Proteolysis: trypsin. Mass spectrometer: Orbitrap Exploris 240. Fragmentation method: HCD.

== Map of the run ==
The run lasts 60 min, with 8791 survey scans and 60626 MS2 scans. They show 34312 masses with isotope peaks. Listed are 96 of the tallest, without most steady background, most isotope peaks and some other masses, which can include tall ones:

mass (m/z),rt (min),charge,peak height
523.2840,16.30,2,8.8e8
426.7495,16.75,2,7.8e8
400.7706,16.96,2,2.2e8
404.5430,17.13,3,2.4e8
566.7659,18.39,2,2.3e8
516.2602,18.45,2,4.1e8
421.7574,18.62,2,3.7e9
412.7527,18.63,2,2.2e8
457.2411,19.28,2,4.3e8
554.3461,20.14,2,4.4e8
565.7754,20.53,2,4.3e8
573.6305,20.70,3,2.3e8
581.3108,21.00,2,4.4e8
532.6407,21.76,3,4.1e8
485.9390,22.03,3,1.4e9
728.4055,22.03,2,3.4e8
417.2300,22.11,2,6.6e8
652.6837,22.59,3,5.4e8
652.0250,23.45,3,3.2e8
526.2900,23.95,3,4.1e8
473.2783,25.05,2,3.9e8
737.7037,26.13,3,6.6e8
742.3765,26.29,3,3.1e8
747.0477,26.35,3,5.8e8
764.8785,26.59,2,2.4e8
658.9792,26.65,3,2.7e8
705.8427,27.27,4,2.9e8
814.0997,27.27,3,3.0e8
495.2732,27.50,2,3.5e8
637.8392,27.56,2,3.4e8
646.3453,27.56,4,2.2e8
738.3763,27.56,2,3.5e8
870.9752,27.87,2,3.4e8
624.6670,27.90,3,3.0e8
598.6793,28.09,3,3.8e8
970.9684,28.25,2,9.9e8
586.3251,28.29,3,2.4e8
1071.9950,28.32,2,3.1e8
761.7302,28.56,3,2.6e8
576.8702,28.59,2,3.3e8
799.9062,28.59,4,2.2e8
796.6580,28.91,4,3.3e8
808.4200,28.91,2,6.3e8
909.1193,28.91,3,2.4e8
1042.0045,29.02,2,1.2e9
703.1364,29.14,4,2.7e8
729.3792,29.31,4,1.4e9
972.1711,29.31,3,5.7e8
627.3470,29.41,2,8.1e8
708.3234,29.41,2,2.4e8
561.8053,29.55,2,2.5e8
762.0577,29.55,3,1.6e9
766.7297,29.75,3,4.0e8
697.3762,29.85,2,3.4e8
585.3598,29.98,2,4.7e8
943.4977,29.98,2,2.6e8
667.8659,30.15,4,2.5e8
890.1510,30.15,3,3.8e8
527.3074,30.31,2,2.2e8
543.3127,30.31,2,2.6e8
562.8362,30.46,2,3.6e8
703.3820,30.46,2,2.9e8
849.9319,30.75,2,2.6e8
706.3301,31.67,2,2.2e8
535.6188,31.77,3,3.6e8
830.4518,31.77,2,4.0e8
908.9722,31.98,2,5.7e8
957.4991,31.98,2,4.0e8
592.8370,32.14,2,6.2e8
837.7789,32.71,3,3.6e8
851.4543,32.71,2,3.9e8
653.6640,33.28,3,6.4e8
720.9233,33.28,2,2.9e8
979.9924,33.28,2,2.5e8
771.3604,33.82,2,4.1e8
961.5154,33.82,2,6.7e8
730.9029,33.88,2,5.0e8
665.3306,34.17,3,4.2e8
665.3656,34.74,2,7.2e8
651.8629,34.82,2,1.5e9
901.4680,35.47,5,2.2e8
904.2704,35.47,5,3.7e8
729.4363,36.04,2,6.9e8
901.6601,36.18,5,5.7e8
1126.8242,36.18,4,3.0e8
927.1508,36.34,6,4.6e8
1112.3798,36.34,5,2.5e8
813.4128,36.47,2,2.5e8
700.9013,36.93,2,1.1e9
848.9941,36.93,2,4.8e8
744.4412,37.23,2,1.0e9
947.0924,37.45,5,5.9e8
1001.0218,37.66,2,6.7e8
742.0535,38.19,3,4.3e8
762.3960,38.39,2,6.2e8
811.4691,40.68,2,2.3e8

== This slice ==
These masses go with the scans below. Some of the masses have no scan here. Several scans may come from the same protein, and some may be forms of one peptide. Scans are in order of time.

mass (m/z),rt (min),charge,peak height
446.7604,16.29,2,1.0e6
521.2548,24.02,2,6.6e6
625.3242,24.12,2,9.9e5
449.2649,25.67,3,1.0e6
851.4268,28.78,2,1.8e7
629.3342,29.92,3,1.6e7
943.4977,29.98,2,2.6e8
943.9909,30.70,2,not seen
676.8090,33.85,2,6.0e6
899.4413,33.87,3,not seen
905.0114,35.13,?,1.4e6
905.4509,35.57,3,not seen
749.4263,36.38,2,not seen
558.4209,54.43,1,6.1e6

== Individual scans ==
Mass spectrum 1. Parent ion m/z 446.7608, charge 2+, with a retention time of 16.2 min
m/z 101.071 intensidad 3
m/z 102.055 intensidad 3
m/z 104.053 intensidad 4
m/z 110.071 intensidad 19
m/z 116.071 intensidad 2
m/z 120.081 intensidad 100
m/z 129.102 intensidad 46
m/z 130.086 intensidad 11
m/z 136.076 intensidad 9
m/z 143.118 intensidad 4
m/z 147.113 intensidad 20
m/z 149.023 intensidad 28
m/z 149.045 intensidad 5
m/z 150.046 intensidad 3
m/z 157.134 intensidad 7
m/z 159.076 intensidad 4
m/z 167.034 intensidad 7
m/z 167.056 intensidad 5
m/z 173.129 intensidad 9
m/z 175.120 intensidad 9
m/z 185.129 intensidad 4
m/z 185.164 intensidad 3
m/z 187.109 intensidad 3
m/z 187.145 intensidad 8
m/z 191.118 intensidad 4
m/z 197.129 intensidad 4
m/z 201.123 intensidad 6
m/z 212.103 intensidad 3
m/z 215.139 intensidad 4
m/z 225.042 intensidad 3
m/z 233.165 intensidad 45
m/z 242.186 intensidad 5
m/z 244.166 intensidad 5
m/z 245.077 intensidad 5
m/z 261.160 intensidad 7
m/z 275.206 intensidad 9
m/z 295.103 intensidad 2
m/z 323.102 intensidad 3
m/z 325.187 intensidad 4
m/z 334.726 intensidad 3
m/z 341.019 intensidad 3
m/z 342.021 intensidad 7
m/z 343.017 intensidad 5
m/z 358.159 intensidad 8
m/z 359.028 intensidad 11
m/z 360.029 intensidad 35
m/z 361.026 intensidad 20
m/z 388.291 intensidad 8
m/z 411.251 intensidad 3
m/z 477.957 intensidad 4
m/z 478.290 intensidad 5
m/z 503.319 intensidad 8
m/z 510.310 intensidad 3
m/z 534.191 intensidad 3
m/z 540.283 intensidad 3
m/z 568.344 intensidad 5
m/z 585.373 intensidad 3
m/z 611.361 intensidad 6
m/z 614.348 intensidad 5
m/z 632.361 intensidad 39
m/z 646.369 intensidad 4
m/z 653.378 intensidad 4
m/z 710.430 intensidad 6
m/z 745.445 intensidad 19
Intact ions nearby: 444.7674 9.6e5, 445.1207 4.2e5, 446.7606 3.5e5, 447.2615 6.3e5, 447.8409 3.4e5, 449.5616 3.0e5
Annotated peaks: 102.055: Imm-E, 120.081: Imm-F, 129.102: y1-18, 130.086: y1-17, 147.113: y1, 233.165: a2, 242.186: internal IK, 245.077: internal ED, 261.160: b2, 275.206: y2, 358.159: internal LED, 388.291: y3, 503.319: y4, 614.348: y5-18, 632.361: y5, 745.445: y6
Candidate sequences:
  FLEDIKK (almost certain, 99%)

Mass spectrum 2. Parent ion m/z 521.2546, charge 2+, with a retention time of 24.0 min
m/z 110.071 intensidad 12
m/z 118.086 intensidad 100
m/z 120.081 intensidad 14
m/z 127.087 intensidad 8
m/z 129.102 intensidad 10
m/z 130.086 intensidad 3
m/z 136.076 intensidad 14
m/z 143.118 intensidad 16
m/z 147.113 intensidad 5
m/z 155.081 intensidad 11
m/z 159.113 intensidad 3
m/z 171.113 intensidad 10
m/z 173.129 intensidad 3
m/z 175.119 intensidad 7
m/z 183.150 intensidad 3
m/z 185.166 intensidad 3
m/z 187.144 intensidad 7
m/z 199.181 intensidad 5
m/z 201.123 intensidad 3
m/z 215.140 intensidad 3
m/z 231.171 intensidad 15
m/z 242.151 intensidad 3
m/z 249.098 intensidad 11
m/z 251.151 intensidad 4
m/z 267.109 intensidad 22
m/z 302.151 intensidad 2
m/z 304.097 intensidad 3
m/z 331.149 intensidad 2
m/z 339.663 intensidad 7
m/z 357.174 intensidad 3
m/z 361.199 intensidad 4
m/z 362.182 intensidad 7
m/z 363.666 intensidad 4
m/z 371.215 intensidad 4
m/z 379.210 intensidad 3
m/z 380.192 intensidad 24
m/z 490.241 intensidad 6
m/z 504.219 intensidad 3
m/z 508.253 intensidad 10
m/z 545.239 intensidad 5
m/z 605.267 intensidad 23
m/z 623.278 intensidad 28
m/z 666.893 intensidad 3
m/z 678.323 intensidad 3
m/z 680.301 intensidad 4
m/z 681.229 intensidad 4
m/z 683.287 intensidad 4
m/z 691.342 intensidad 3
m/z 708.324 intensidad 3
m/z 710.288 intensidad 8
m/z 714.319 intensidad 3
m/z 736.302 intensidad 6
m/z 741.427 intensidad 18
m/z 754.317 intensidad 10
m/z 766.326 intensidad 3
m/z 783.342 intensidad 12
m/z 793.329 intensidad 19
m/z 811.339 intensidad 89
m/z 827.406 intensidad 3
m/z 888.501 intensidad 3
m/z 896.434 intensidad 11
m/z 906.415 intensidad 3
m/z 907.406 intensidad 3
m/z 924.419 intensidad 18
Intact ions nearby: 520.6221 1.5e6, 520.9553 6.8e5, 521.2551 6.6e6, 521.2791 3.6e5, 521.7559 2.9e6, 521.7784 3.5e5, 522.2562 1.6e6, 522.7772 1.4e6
Annotated peaks: 110.071: Imm-H, 118.086: y1, 143.118: internal GL-28, 171.113: internal GL, 231.171: y2, 242.151: internal LQ, 249.098: b2-18, 251.151: internal HL, 267.109: b2, 302.151: internal MGL, 304.097: internal DMG, 357.174: internal LQD, 362.182: b3-18, 379.210: internal HLQ, 380.192: b3, 490.241: b4-18, 508.253: b4, 605.267: b5-18, 623.278: b5, 736.302: b6-18, 754.317: b6, 783.342: a7, 793.329: b7-18, 811.339: b7, 896.434: a8, 906.415: b8-18, 907.406: b8-17, 924.419: b8
Candidate sequences:
  EHLQDMGLV (almost certain, 99%)

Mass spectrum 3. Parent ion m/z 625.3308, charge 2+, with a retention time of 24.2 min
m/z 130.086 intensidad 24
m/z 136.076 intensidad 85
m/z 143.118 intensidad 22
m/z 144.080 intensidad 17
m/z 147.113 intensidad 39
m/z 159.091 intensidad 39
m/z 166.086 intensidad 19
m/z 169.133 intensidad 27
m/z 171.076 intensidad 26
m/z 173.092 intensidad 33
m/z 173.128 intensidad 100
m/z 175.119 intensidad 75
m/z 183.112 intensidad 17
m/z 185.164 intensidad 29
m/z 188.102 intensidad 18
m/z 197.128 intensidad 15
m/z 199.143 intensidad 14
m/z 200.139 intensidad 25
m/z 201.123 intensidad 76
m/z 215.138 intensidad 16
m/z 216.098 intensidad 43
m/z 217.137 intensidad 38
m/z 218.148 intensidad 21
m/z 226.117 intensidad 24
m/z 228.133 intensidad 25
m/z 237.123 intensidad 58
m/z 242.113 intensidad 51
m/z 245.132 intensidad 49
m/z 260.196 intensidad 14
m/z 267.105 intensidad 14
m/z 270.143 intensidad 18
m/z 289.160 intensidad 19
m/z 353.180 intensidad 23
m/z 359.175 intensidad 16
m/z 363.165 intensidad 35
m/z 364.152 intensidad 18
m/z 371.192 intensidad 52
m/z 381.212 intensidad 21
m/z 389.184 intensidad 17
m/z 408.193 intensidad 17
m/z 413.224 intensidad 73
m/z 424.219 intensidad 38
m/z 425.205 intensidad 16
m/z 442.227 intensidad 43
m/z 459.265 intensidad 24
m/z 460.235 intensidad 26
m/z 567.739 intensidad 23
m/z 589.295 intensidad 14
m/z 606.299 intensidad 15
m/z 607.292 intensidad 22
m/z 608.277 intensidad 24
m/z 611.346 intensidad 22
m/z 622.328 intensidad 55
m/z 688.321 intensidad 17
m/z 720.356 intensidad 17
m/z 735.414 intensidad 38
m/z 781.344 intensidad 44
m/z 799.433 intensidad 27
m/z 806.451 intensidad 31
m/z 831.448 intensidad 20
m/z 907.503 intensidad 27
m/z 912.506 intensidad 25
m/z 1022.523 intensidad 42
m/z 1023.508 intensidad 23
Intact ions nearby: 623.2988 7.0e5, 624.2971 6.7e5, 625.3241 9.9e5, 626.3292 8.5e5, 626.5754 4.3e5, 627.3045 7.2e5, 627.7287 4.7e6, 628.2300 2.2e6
Annotated peaks: 136.076: Imm-Y, 175.119: y1, 200.139: a3, 228.133: b3, 289.160: y3, 459.265: y5, 622.328: y6, 735.414: y7, 806.451: y8, 907.503: y9, 1022.523: y10
Candidate sequences:
  GAVDTALYAVGGR (almost certain, 99%)

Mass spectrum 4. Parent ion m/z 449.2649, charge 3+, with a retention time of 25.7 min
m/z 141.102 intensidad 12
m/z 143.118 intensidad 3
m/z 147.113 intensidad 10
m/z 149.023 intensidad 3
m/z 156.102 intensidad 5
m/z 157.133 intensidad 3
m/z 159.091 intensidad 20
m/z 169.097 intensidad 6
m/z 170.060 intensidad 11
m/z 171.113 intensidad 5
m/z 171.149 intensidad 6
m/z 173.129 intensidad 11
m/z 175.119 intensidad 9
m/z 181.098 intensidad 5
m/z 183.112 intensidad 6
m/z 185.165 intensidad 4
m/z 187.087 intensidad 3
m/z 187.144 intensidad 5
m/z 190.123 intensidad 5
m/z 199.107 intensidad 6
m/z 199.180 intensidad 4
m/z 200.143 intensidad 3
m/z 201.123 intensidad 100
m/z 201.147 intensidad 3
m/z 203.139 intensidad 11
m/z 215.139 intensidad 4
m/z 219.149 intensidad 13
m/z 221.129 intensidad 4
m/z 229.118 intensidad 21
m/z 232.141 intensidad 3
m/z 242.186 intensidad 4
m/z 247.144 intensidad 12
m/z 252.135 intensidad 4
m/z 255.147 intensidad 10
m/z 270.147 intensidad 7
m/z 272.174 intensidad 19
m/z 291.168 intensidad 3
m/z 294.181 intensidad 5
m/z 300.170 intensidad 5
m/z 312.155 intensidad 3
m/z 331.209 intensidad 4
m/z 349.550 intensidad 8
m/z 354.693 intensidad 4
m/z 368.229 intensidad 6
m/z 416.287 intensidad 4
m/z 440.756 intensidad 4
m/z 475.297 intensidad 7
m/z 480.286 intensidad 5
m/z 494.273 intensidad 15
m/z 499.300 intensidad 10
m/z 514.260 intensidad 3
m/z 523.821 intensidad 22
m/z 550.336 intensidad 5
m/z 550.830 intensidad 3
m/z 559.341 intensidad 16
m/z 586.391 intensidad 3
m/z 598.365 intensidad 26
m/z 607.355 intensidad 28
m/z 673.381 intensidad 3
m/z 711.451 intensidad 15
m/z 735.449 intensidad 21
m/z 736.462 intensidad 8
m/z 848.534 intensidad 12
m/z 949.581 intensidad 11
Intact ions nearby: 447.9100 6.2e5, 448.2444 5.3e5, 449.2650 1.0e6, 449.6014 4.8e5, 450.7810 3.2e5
Annotated peaks: 141.102: internal AP-28, 169.097: internal AP, 171.113: internal PT-28, 175.119: y1, 181.098: internal PT-18, 187.144: internal TL-28, 199.107: internal PT, 201.123: a2, 215.139: internal TL, 229.118: b2, 232.141: y2, 242.186: internal LK, 252.135: internal APT-18, 270.147: internal APT, 331.209: y3, 349.550: y9(3+), 368.229: y6(2+), 475.297: y8(2+), 494.273: y4, 523.821: y9(2+), 550.336: y10-18(2+), 550.830: y10-17(2+), 559.341: y10(2+), 607.355: y5, 735.449: y6, 848.534: y7, 949.581: y8
Candidate sequences:
  DIAPTLKLYVGR (almost certain, 99%)

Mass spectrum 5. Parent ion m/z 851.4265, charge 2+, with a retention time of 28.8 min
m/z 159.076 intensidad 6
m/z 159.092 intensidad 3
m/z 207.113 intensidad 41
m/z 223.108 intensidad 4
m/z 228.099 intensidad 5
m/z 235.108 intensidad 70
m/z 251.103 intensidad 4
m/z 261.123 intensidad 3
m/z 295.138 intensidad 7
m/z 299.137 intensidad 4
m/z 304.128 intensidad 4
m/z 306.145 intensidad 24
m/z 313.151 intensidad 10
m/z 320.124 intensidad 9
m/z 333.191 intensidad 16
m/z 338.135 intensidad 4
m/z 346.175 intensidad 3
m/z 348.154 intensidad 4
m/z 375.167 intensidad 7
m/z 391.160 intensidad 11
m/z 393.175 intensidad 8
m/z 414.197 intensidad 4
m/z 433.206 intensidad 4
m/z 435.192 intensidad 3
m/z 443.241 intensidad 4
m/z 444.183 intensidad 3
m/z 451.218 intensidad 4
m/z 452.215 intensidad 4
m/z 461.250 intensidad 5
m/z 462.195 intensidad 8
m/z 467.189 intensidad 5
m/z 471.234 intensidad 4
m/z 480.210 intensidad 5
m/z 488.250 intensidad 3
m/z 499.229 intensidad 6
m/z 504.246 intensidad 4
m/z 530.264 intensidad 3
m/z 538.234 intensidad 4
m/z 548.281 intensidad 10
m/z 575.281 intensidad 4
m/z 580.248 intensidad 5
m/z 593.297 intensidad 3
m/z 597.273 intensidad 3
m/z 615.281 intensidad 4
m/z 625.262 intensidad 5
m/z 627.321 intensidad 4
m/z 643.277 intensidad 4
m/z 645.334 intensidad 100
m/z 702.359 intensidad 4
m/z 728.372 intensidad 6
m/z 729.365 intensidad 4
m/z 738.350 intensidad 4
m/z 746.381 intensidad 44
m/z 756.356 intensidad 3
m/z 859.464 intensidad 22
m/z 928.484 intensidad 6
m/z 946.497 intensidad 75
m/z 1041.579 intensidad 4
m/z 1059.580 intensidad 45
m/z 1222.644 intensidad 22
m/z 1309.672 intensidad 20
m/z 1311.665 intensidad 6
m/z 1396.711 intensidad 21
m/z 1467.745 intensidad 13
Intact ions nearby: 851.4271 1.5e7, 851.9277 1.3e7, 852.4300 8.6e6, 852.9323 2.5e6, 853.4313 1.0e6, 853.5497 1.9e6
Annotated peaks: 159.076: internal AS, 159.092: Imm-W, 207.113: a2, 223.108: internal SY-28, 235.108: b2, 251.103: internal SY, 295.138: internal PSQ-18, 306.145: b3, 313.151: internal PSQ, 320.124: internal SSY-18, 333.191: y2, 338.135: internal SSY, 375.167: b4-18, 393.175: b4, 414.197: internal TPSQ, 443.241: y3-18, 451.218: internal SSYL, 452.215: a5, 461.250: y3, 462.195: b5-18, 480.210: b5, 499.229: internal PSQW, 548.281: y4, 625.262: b6-18, 627.321: y5-18, 643.277: b6, 645.334: y5, 728.372: y6-18, 738.350: b7-18, 746.381: y6, 756.356: b7, 859.464: y7, 928.484: y8-18, 946.497: y8, 1041.579: y9-18, 1059.580: y9, 1222.644: y10, 1309.672: y11, 1396.711: y12, 1467.745: y13
Candidate sequences:
  YAASSYLSLTPSQWK (almost certain, 99%)

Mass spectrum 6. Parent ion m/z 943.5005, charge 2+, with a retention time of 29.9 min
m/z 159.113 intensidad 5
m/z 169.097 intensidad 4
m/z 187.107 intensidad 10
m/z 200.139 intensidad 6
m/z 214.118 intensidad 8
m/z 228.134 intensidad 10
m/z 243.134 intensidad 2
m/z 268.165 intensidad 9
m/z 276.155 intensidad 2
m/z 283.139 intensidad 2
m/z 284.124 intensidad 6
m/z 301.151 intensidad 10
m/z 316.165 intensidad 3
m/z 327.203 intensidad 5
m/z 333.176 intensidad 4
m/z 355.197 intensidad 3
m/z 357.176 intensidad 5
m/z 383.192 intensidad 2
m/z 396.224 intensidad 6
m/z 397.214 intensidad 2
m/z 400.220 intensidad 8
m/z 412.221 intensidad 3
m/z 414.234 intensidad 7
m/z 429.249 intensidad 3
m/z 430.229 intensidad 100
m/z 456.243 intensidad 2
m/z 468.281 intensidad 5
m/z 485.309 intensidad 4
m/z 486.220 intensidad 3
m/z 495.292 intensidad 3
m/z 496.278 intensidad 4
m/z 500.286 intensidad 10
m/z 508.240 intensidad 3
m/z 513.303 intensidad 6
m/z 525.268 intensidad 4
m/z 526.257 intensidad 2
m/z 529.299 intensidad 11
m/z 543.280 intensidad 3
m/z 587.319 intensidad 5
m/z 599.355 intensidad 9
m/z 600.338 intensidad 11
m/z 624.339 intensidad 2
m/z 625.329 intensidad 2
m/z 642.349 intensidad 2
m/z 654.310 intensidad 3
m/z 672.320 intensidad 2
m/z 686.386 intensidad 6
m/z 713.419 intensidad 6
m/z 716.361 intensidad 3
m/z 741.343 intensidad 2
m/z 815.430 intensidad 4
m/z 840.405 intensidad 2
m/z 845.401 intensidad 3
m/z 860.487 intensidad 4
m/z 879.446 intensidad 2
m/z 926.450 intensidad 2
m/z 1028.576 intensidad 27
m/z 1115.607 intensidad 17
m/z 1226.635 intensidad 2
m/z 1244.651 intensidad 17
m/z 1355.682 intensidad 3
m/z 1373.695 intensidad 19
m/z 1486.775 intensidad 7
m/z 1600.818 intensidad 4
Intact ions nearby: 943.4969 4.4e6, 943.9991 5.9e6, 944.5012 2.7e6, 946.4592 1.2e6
Annotated peaks: 159.113: a2, 169.097: b2-18, 187.107: b2, 200.139: internal NL-28, 214.118: internal VN, 228.134: internal NL, 243.134: internal LE, 268.165: b3-18, 276.155: y2, 283.139: internal SVN-18, 284.124: internal PGE, 301.151: internal SVN, 316.165: internal PAF, 327.203: internal VNL, 333.176: y3, 357.176: internal NLE, 383.192: b4-17, 400.220: b4, 412.221: y4-18, 414.234: internal SVNL, 429.249: internal PAFL, 430.229: y4, 456.243: internal VNLE, 485.309: a5, 486.220: internal NLEE, 495.292: b5-18, 496.278: b5-17, 500.286: internal PAFLA, 513.303: b5, 529.299: y5, 599.355: internal PAFLAV, 600.338: y6, 624.339: b6-18, 642.349: b6, 713.419: y7, 840.405: b8-18, 860.487: y8, 1028.576: y10, 1115.607: y11, 1226.635: y12-18, 1244.651: y12, 1355.682: y13-18, 1373.695: y13, 1486.775: y14, 1600.818: y15
Candidate sequences:
  VSVNLEESPAFLAVPGEK (almost certain, 99%)

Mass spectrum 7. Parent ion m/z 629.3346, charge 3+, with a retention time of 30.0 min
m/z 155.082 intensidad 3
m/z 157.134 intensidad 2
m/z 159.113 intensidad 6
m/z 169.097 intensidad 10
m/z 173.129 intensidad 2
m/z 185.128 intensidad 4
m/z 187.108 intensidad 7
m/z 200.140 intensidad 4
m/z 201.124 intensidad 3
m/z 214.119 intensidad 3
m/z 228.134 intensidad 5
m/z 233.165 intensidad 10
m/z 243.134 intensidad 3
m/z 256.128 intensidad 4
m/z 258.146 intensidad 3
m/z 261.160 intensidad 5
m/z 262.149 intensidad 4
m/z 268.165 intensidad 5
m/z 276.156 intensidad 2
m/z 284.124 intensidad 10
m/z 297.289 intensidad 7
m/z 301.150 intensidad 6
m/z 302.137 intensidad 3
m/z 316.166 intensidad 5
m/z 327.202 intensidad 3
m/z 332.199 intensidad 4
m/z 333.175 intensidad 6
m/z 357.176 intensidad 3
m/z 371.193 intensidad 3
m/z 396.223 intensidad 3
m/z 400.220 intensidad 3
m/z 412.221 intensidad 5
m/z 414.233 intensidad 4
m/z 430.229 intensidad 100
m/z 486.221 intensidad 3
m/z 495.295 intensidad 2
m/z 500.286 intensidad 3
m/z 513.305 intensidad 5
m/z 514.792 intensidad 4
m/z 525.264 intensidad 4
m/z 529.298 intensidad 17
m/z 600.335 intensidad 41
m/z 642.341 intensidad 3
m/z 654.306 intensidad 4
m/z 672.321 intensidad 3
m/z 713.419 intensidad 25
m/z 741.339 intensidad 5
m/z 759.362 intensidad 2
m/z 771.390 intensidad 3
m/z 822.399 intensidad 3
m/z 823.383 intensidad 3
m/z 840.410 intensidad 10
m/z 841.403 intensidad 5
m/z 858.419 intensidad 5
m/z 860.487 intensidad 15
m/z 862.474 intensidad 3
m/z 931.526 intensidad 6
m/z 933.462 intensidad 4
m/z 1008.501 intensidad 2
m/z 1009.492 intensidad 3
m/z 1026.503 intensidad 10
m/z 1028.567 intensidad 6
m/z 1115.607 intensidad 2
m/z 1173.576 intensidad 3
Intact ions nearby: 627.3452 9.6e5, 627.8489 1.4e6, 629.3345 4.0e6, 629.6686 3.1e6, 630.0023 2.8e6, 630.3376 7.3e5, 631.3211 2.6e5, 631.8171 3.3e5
The same neutral mass as scan 6, in a different charge state and at about the same time. Shared peaks include scan 6's y3, y4, y5, y6, y7, y8, y10 and y11.
Annotated peaks: 155.082: internal PG, 157.134: internal LA-28, 159.113: a2, 169.097: b2-18, 185.128: internal LA, 187.108: b2, 200.140: internal NL-28, 214.119: internal VN, 228.134: internal NL, 233.165: internal FL-28, 243.134: internal LE, 256.128: internal SPA, 258.146: y2-18, 261.160: internal FL, 268.165: b3-18, 276.156: y2, 284.124: internal PGE, 301.150: internal SVN, 316.166: internal PAF, 327.202: internal VNL, 332.199: internal AFL, 333.175: y3, 357.176: internal NLE, 400.220: b4, 412.221: y4-18, 414.233: internal SVNL, 430.229: y4, 486.221: internal NLEE, 495.295: b5-18, 500.286: internal PAFLA, 513.305: b5, 514.792: y10(2+), 529.298: y5, 600.335: y6, 642.341: b6, 713.419: y7, 771.390: b7, 840.410: b8-18, 841.403: b8-17, 858.419: b8, 860.487: y8, 931.526: y9, 1008.501: b10-18, 1009.492: b10-17, 1026.503: b10, 1028.567: y10, 1115.607: y11, 1173.576: b11
Candidate sequences:
  VSVNLEESPAFLAVPGEK (almost certain, 99%)

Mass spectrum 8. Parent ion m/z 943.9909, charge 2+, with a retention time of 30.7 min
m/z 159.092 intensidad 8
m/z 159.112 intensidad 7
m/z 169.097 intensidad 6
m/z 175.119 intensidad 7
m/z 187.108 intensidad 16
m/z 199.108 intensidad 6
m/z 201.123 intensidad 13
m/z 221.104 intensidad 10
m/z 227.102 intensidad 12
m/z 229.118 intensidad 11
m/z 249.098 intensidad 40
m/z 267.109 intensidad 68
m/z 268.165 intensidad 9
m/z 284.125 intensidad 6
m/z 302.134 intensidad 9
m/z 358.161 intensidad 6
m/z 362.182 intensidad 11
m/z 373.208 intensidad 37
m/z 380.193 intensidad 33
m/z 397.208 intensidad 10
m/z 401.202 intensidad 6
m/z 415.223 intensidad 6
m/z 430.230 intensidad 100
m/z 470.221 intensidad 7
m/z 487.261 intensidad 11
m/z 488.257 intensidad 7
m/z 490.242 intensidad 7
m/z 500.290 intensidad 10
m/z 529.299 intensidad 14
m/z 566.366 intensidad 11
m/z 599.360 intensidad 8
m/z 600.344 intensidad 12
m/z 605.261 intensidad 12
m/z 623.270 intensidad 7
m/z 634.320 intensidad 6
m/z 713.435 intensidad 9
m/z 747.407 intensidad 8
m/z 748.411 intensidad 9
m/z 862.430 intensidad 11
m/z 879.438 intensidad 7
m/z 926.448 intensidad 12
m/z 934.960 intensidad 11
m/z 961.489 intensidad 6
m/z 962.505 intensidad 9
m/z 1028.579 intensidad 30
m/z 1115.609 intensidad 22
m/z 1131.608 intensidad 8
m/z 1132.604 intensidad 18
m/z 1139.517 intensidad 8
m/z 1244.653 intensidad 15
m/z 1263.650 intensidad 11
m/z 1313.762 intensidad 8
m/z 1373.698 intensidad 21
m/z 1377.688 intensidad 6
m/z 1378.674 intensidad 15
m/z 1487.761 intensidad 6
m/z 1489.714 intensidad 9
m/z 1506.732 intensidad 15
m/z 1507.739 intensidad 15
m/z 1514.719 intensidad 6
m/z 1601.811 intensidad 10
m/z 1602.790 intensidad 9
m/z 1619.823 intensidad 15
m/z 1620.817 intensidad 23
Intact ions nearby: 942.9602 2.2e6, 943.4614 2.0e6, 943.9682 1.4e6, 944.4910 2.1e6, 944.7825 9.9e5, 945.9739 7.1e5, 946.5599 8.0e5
Compared with scan 6, the neutral mass is about 0.98 Da heavier. Recurring here: scan 6's b2, y4, y5, y10, y11, y12 and y13. Moved by the same mass: that scan's b4 to 401.202, y15 to 1601.811.
Annotated peaks: 159.112: a2, 169.097: b2-18, 187.108: b2, 268.165: b3-18, 284.125: internal PGE, 302.134: internal SVN[Deamidated], 358.161: internal N[Deamidated]LE, 373.208: a4, 401.202: b4, 415.223: internal SVN[Deamidated]L, 430.230: y4, 500.290: internal PAFLA, 529.299: y5, 599.360: internal PAFLAV, 1028.579: y10, 1115.609: y11, 1244.653: y12, 1373.698: y13, 1601.811: y15
Candidate sequences:
  VSVN[Deamidated]LEESPAFLAVPGEK (almost certain, 98%)

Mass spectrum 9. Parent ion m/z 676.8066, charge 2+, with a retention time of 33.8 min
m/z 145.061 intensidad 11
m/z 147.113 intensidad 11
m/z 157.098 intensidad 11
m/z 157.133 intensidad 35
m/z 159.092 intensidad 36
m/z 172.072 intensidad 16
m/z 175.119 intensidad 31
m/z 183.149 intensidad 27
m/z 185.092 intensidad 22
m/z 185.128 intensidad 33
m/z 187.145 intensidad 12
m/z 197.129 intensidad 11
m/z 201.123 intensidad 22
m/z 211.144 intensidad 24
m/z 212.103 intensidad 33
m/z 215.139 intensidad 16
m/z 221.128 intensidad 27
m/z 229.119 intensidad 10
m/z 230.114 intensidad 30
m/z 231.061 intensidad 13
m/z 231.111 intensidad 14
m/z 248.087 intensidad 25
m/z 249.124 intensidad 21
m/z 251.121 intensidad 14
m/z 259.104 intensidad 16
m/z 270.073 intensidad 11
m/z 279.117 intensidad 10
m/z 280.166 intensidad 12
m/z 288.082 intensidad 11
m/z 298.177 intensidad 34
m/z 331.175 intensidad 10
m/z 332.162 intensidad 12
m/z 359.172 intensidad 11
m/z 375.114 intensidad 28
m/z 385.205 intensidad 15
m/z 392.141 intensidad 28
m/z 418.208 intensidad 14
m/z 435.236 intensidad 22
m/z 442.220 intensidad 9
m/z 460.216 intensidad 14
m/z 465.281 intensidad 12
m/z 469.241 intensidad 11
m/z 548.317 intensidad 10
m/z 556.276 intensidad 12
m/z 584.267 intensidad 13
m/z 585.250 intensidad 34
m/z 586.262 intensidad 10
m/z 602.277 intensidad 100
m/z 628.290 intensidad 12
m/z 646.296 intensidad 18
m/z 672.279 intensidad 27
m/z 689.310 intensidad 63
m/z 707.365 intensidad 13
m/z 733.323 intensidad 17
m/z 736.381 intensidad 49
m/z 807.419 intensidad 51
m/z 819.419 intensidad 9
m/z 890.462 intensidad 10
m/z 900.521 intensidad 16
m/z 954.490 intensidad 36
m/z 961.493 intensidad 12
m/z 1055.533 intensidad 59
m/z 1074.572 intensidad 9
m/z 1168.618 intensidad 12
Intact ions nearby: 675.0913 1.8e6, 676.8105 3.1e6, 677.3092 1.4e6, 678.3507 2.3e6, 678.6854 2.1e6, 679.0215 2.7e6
Annotated peaks: 159.092: Imm-W, 212.103: b3-18, 230.114: b3, 231.061: y2-17, 248.087: y2, 259.104: internal SGN, 280.166: internal SPL-18, 288.082: y3-17, 298.177: internal SPL, 359.172: b4-18, 375.114: y4-17, 385.205: internal SPLS, 392.141: y4, 460.216: b5-18, 469.241: internal PLSGN, 584.267: y6-18, 585.250: y6-17, 602.277: y6, 646.296: b6-18, 672.279: y7-17, 689.310: y7, 733.323: b7-18
Candidate sequences:
  GATFTWSPLSGND (highly likely, 90%)

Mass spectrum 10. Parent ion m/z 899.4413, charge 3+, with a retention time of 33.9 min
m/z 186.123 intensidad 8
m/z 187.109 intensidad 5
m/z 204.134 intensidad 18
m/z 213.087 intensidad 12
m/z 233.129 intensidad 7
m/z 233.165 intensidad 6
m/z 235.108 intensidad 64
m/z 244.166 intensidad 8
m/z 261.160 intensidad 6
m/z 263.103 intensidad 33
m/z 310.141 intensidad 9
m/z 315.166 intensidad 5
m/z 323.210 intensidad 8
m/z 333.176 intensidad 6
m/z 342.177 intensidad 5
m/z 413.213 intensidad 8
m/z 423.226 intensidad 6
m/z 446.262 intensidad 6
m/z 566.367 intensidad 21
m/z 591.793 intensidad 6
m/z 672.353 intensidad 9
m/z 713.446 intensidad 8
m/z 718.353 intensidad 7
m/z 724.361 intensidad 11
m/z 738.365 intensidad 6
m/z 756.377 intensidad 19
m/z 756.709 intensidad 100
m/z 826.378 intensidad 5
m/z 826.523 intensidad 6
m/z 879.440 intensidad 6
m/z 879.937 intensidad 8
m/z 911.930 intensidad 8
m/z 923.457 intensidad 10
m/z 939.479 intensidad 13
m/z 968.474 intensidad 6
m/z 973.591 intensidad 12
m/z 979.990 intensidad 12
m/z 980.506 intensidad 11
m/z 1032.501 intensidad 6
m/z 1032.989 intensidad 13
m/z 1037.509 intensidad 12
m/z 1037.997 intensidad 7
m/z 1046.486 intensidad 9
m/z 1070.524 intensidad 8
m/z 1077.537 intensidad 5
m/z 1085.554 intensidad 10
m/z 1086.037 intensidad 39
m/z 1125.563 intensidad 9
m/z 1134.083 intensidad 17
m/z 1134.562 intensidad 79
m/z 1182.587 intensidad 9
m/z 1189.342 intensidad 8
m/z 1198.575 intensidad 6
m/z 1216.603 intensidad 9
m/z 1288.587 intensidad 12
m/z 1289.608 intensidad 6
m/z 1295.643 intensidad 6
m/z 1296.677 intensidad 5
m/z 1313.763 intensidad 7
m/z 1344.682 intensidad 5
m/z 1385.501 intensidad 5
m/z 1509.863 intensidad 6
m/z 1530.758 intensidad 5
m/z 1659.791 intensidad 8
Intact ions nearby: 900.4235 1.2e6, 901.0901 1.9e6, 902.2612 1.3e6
Annotated peaks: 187.109: b2, 591.793: b11(2+), 718.353: y6, 826.378: b8, 879.440: y15(2+), 879.937: y15(2+) 13C, 939.479: b9, 1046.486: y9, 1125.563: b10, 1182.587: b11, 1198.575: y21-17(2+), 1288.587: y11, 1295.643: b12
Candidate sequences:
  SVD[Dehydrated]GKEDLIWGLLNQAQEHFGTEK (less likely, 20%)
  SVDGKED[Dehydrated]LIWGLLNQAQEHFGTEK (less likely, 15%)
  something else (more likely than not, 65%)

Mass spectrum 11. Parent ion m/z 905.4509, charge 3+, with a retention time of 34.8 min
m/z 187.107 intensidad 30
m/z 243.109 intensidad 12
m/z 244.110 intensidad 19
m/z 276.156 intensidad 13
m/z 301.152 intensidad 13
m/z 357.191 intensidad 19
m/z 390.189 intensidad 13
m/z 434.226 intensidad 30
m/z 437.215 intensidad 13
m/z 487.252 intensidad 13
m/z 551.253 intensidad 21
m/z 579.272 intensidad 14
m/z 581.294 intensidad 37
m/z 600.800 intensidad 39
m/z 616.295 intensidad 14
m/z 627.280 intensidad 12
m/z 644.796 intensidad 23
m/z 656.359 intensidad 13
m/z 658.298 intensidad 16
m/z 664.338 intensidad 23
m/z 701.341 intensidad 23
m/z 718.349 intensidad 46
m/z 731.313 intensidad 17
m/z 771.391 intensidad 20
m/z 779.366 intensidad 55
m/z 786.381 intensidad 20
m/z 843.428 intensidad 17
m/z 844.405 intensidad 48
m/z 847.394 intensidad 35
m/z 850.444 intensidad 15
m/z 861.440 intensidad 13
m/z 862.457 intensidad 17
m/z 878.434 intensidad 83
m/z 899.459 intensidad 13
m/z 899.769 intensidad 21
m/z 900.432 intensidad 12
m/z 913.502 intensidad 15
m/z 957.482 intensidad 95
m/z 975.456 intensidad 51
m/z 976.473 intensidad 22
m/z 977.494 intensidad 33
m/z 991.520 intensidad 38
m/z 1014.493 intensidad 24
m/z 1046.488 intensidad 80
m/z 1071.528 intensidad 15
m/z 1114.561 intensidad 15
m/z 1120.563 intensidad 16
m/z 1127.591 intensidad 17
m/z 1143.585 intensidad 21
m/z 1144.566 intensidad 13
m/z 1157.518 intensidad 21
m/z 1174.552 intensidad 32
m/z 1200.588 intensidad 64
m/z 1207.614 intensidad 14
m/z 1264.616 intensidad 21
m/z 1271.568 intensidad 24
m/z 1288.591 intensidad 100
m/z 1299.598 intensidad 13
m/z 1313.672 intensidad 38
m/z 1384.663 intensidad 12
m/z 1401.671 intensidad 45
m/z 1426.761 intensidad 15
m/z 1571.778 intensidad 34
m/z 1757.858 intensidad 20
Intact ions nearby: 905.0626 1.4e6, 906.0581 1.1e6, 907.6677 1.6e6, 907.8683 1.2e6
Annotated peaks: 187.107: b2, 243.109: internal NQ, 244.110: internal WG, 276.156: y2, 301.152: internal DGK, 357.191: internal IWG, 434.226: y4, 487.252: b5, 579.272: y10-17(2+), 581.294: y5, 600.800: b11(2+), 616.295: b6, 644.796: y11(2+), 701.341: y12(2+), 718.349: y6, 731.313: b7, 786.381: y14(2+), 844.405: b8, 847.394: y7, 861.440: b16-18(2+), 899.459: precursor-18(3+), 899.769: precursor-17(3+), 957.482: b9, 975.456: y8, 1046.488: y9, 1114.561: y19(2+), 1143.585: b10, 1157.518: y10-17, 1174.552: y10, 1200.588: b11, 1264.616: y22(2+), 1271.568: y11-17, 1288.591: y11, 1313.672: b12, 1384.663: y12-17, 1401.671: y12, 1426.761: b13, 1571.778: y14, 1757.858: y15
Candidate sequences:
  SVDGKEDLIWGLLNQAQEHFGTEK (almost certain, 99%)

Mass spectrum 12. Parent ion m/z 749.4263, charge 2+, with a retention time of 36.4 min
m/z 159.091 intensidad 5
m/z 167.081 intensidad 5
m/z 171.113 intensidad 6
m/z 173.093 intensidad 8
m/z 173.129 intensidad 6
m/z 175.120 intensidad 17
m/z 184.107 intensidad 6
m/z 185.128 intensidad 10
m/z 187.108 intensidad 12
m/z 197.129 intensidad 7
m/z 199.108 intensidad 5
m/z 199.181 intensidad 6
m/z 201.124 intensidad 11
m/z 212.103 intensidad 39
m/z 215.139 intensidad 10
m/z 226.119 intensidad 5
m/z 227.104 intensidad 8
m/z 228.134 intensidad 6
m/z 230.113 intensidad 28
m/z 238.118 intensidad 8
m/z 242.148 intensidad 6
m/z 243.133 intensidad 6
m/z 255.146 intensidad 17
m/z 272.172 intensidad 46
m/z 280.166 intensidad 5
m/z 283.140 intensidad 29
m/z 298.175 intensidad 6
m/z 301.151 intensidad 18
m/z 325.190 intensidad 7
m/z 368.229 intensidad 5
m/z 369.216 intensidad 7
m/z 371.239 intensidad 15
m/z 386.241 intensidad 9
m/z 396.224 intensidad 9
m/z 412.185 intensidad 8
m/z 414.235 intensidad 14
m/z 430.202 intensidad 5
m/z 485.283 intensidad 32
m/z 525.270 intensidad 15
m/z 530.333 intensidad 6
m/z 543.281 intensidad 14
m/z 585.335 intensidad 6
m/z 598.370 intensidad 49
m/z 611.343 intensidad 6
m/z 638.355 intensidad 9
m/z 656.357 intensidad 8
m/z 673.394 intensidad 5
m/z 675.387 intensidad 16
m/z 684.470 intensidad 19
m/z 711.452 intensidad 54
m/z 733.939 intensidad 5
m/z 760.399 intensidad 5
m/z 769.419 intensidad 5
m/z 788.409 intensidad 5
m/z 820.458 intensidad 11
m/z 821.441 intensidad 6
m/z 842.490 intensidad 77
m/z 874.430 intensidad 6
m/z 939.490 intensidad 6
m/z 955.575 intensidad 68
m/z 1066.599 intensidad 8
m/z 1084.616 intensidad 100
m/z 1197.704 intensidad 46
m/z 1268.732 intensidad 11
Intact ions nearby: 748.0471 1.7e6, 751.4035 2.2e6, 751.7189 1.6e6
Annotated peaks: 173.093: internal AT, 175.120: y1, 185.128: internal AL, 197.129: internal VP, 212.103: b3-18, 215.139: internal LE-28, 228.134: internal IN, 230.113: b3, 243.133: internal LE, 255.146: y2-17, 272.172: y2, 283.140: b4-18, 301.151: b4, 371.239: y3, 386.241: a5, 396.224: b5-18, 414.235: b5, 485.283: y4, 525.270: b6-18, 543.281: b6, 598.370: y5, 638.355: b7-18, 656.357: b7, 711.452: y6, 842.490: y7, 955.575: y8, 1066.599: y9-18, 1084.616: y9, 1197.704: y10, 1268.732: y11
Candidate sequences:
  GATALELMLINVPR (almost certain, 99%)

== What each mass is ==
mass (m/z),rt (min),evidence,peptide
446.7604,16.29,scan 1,FLEDIKK
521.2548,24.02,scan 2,EHLQDMGLV
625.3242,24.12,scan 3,GAVDTALYAVGGR
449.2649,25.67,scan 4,DIAPTLKLYVGR
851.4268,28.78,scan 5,YAASSYLSLTPSQWK
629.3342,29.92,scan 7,VSVNLEESPAFLAVPGEK
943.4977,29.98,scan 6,VSVNLEESPAFLAVPGEK
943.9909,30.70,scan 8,VSVN[Deamidated]LEESPAFLAVPGEK
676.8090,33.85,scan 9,GATFTWSPLSGND
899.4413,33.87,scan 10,SVD[Dehydrated]GKEDLIWGLLNQAQEHFGTEK (only a guess)
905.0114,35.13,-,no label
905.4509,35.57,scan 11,SVDGKEDLIWGLLNQAQEHFGTEK
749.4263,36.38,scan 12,GATALELMLINVPR
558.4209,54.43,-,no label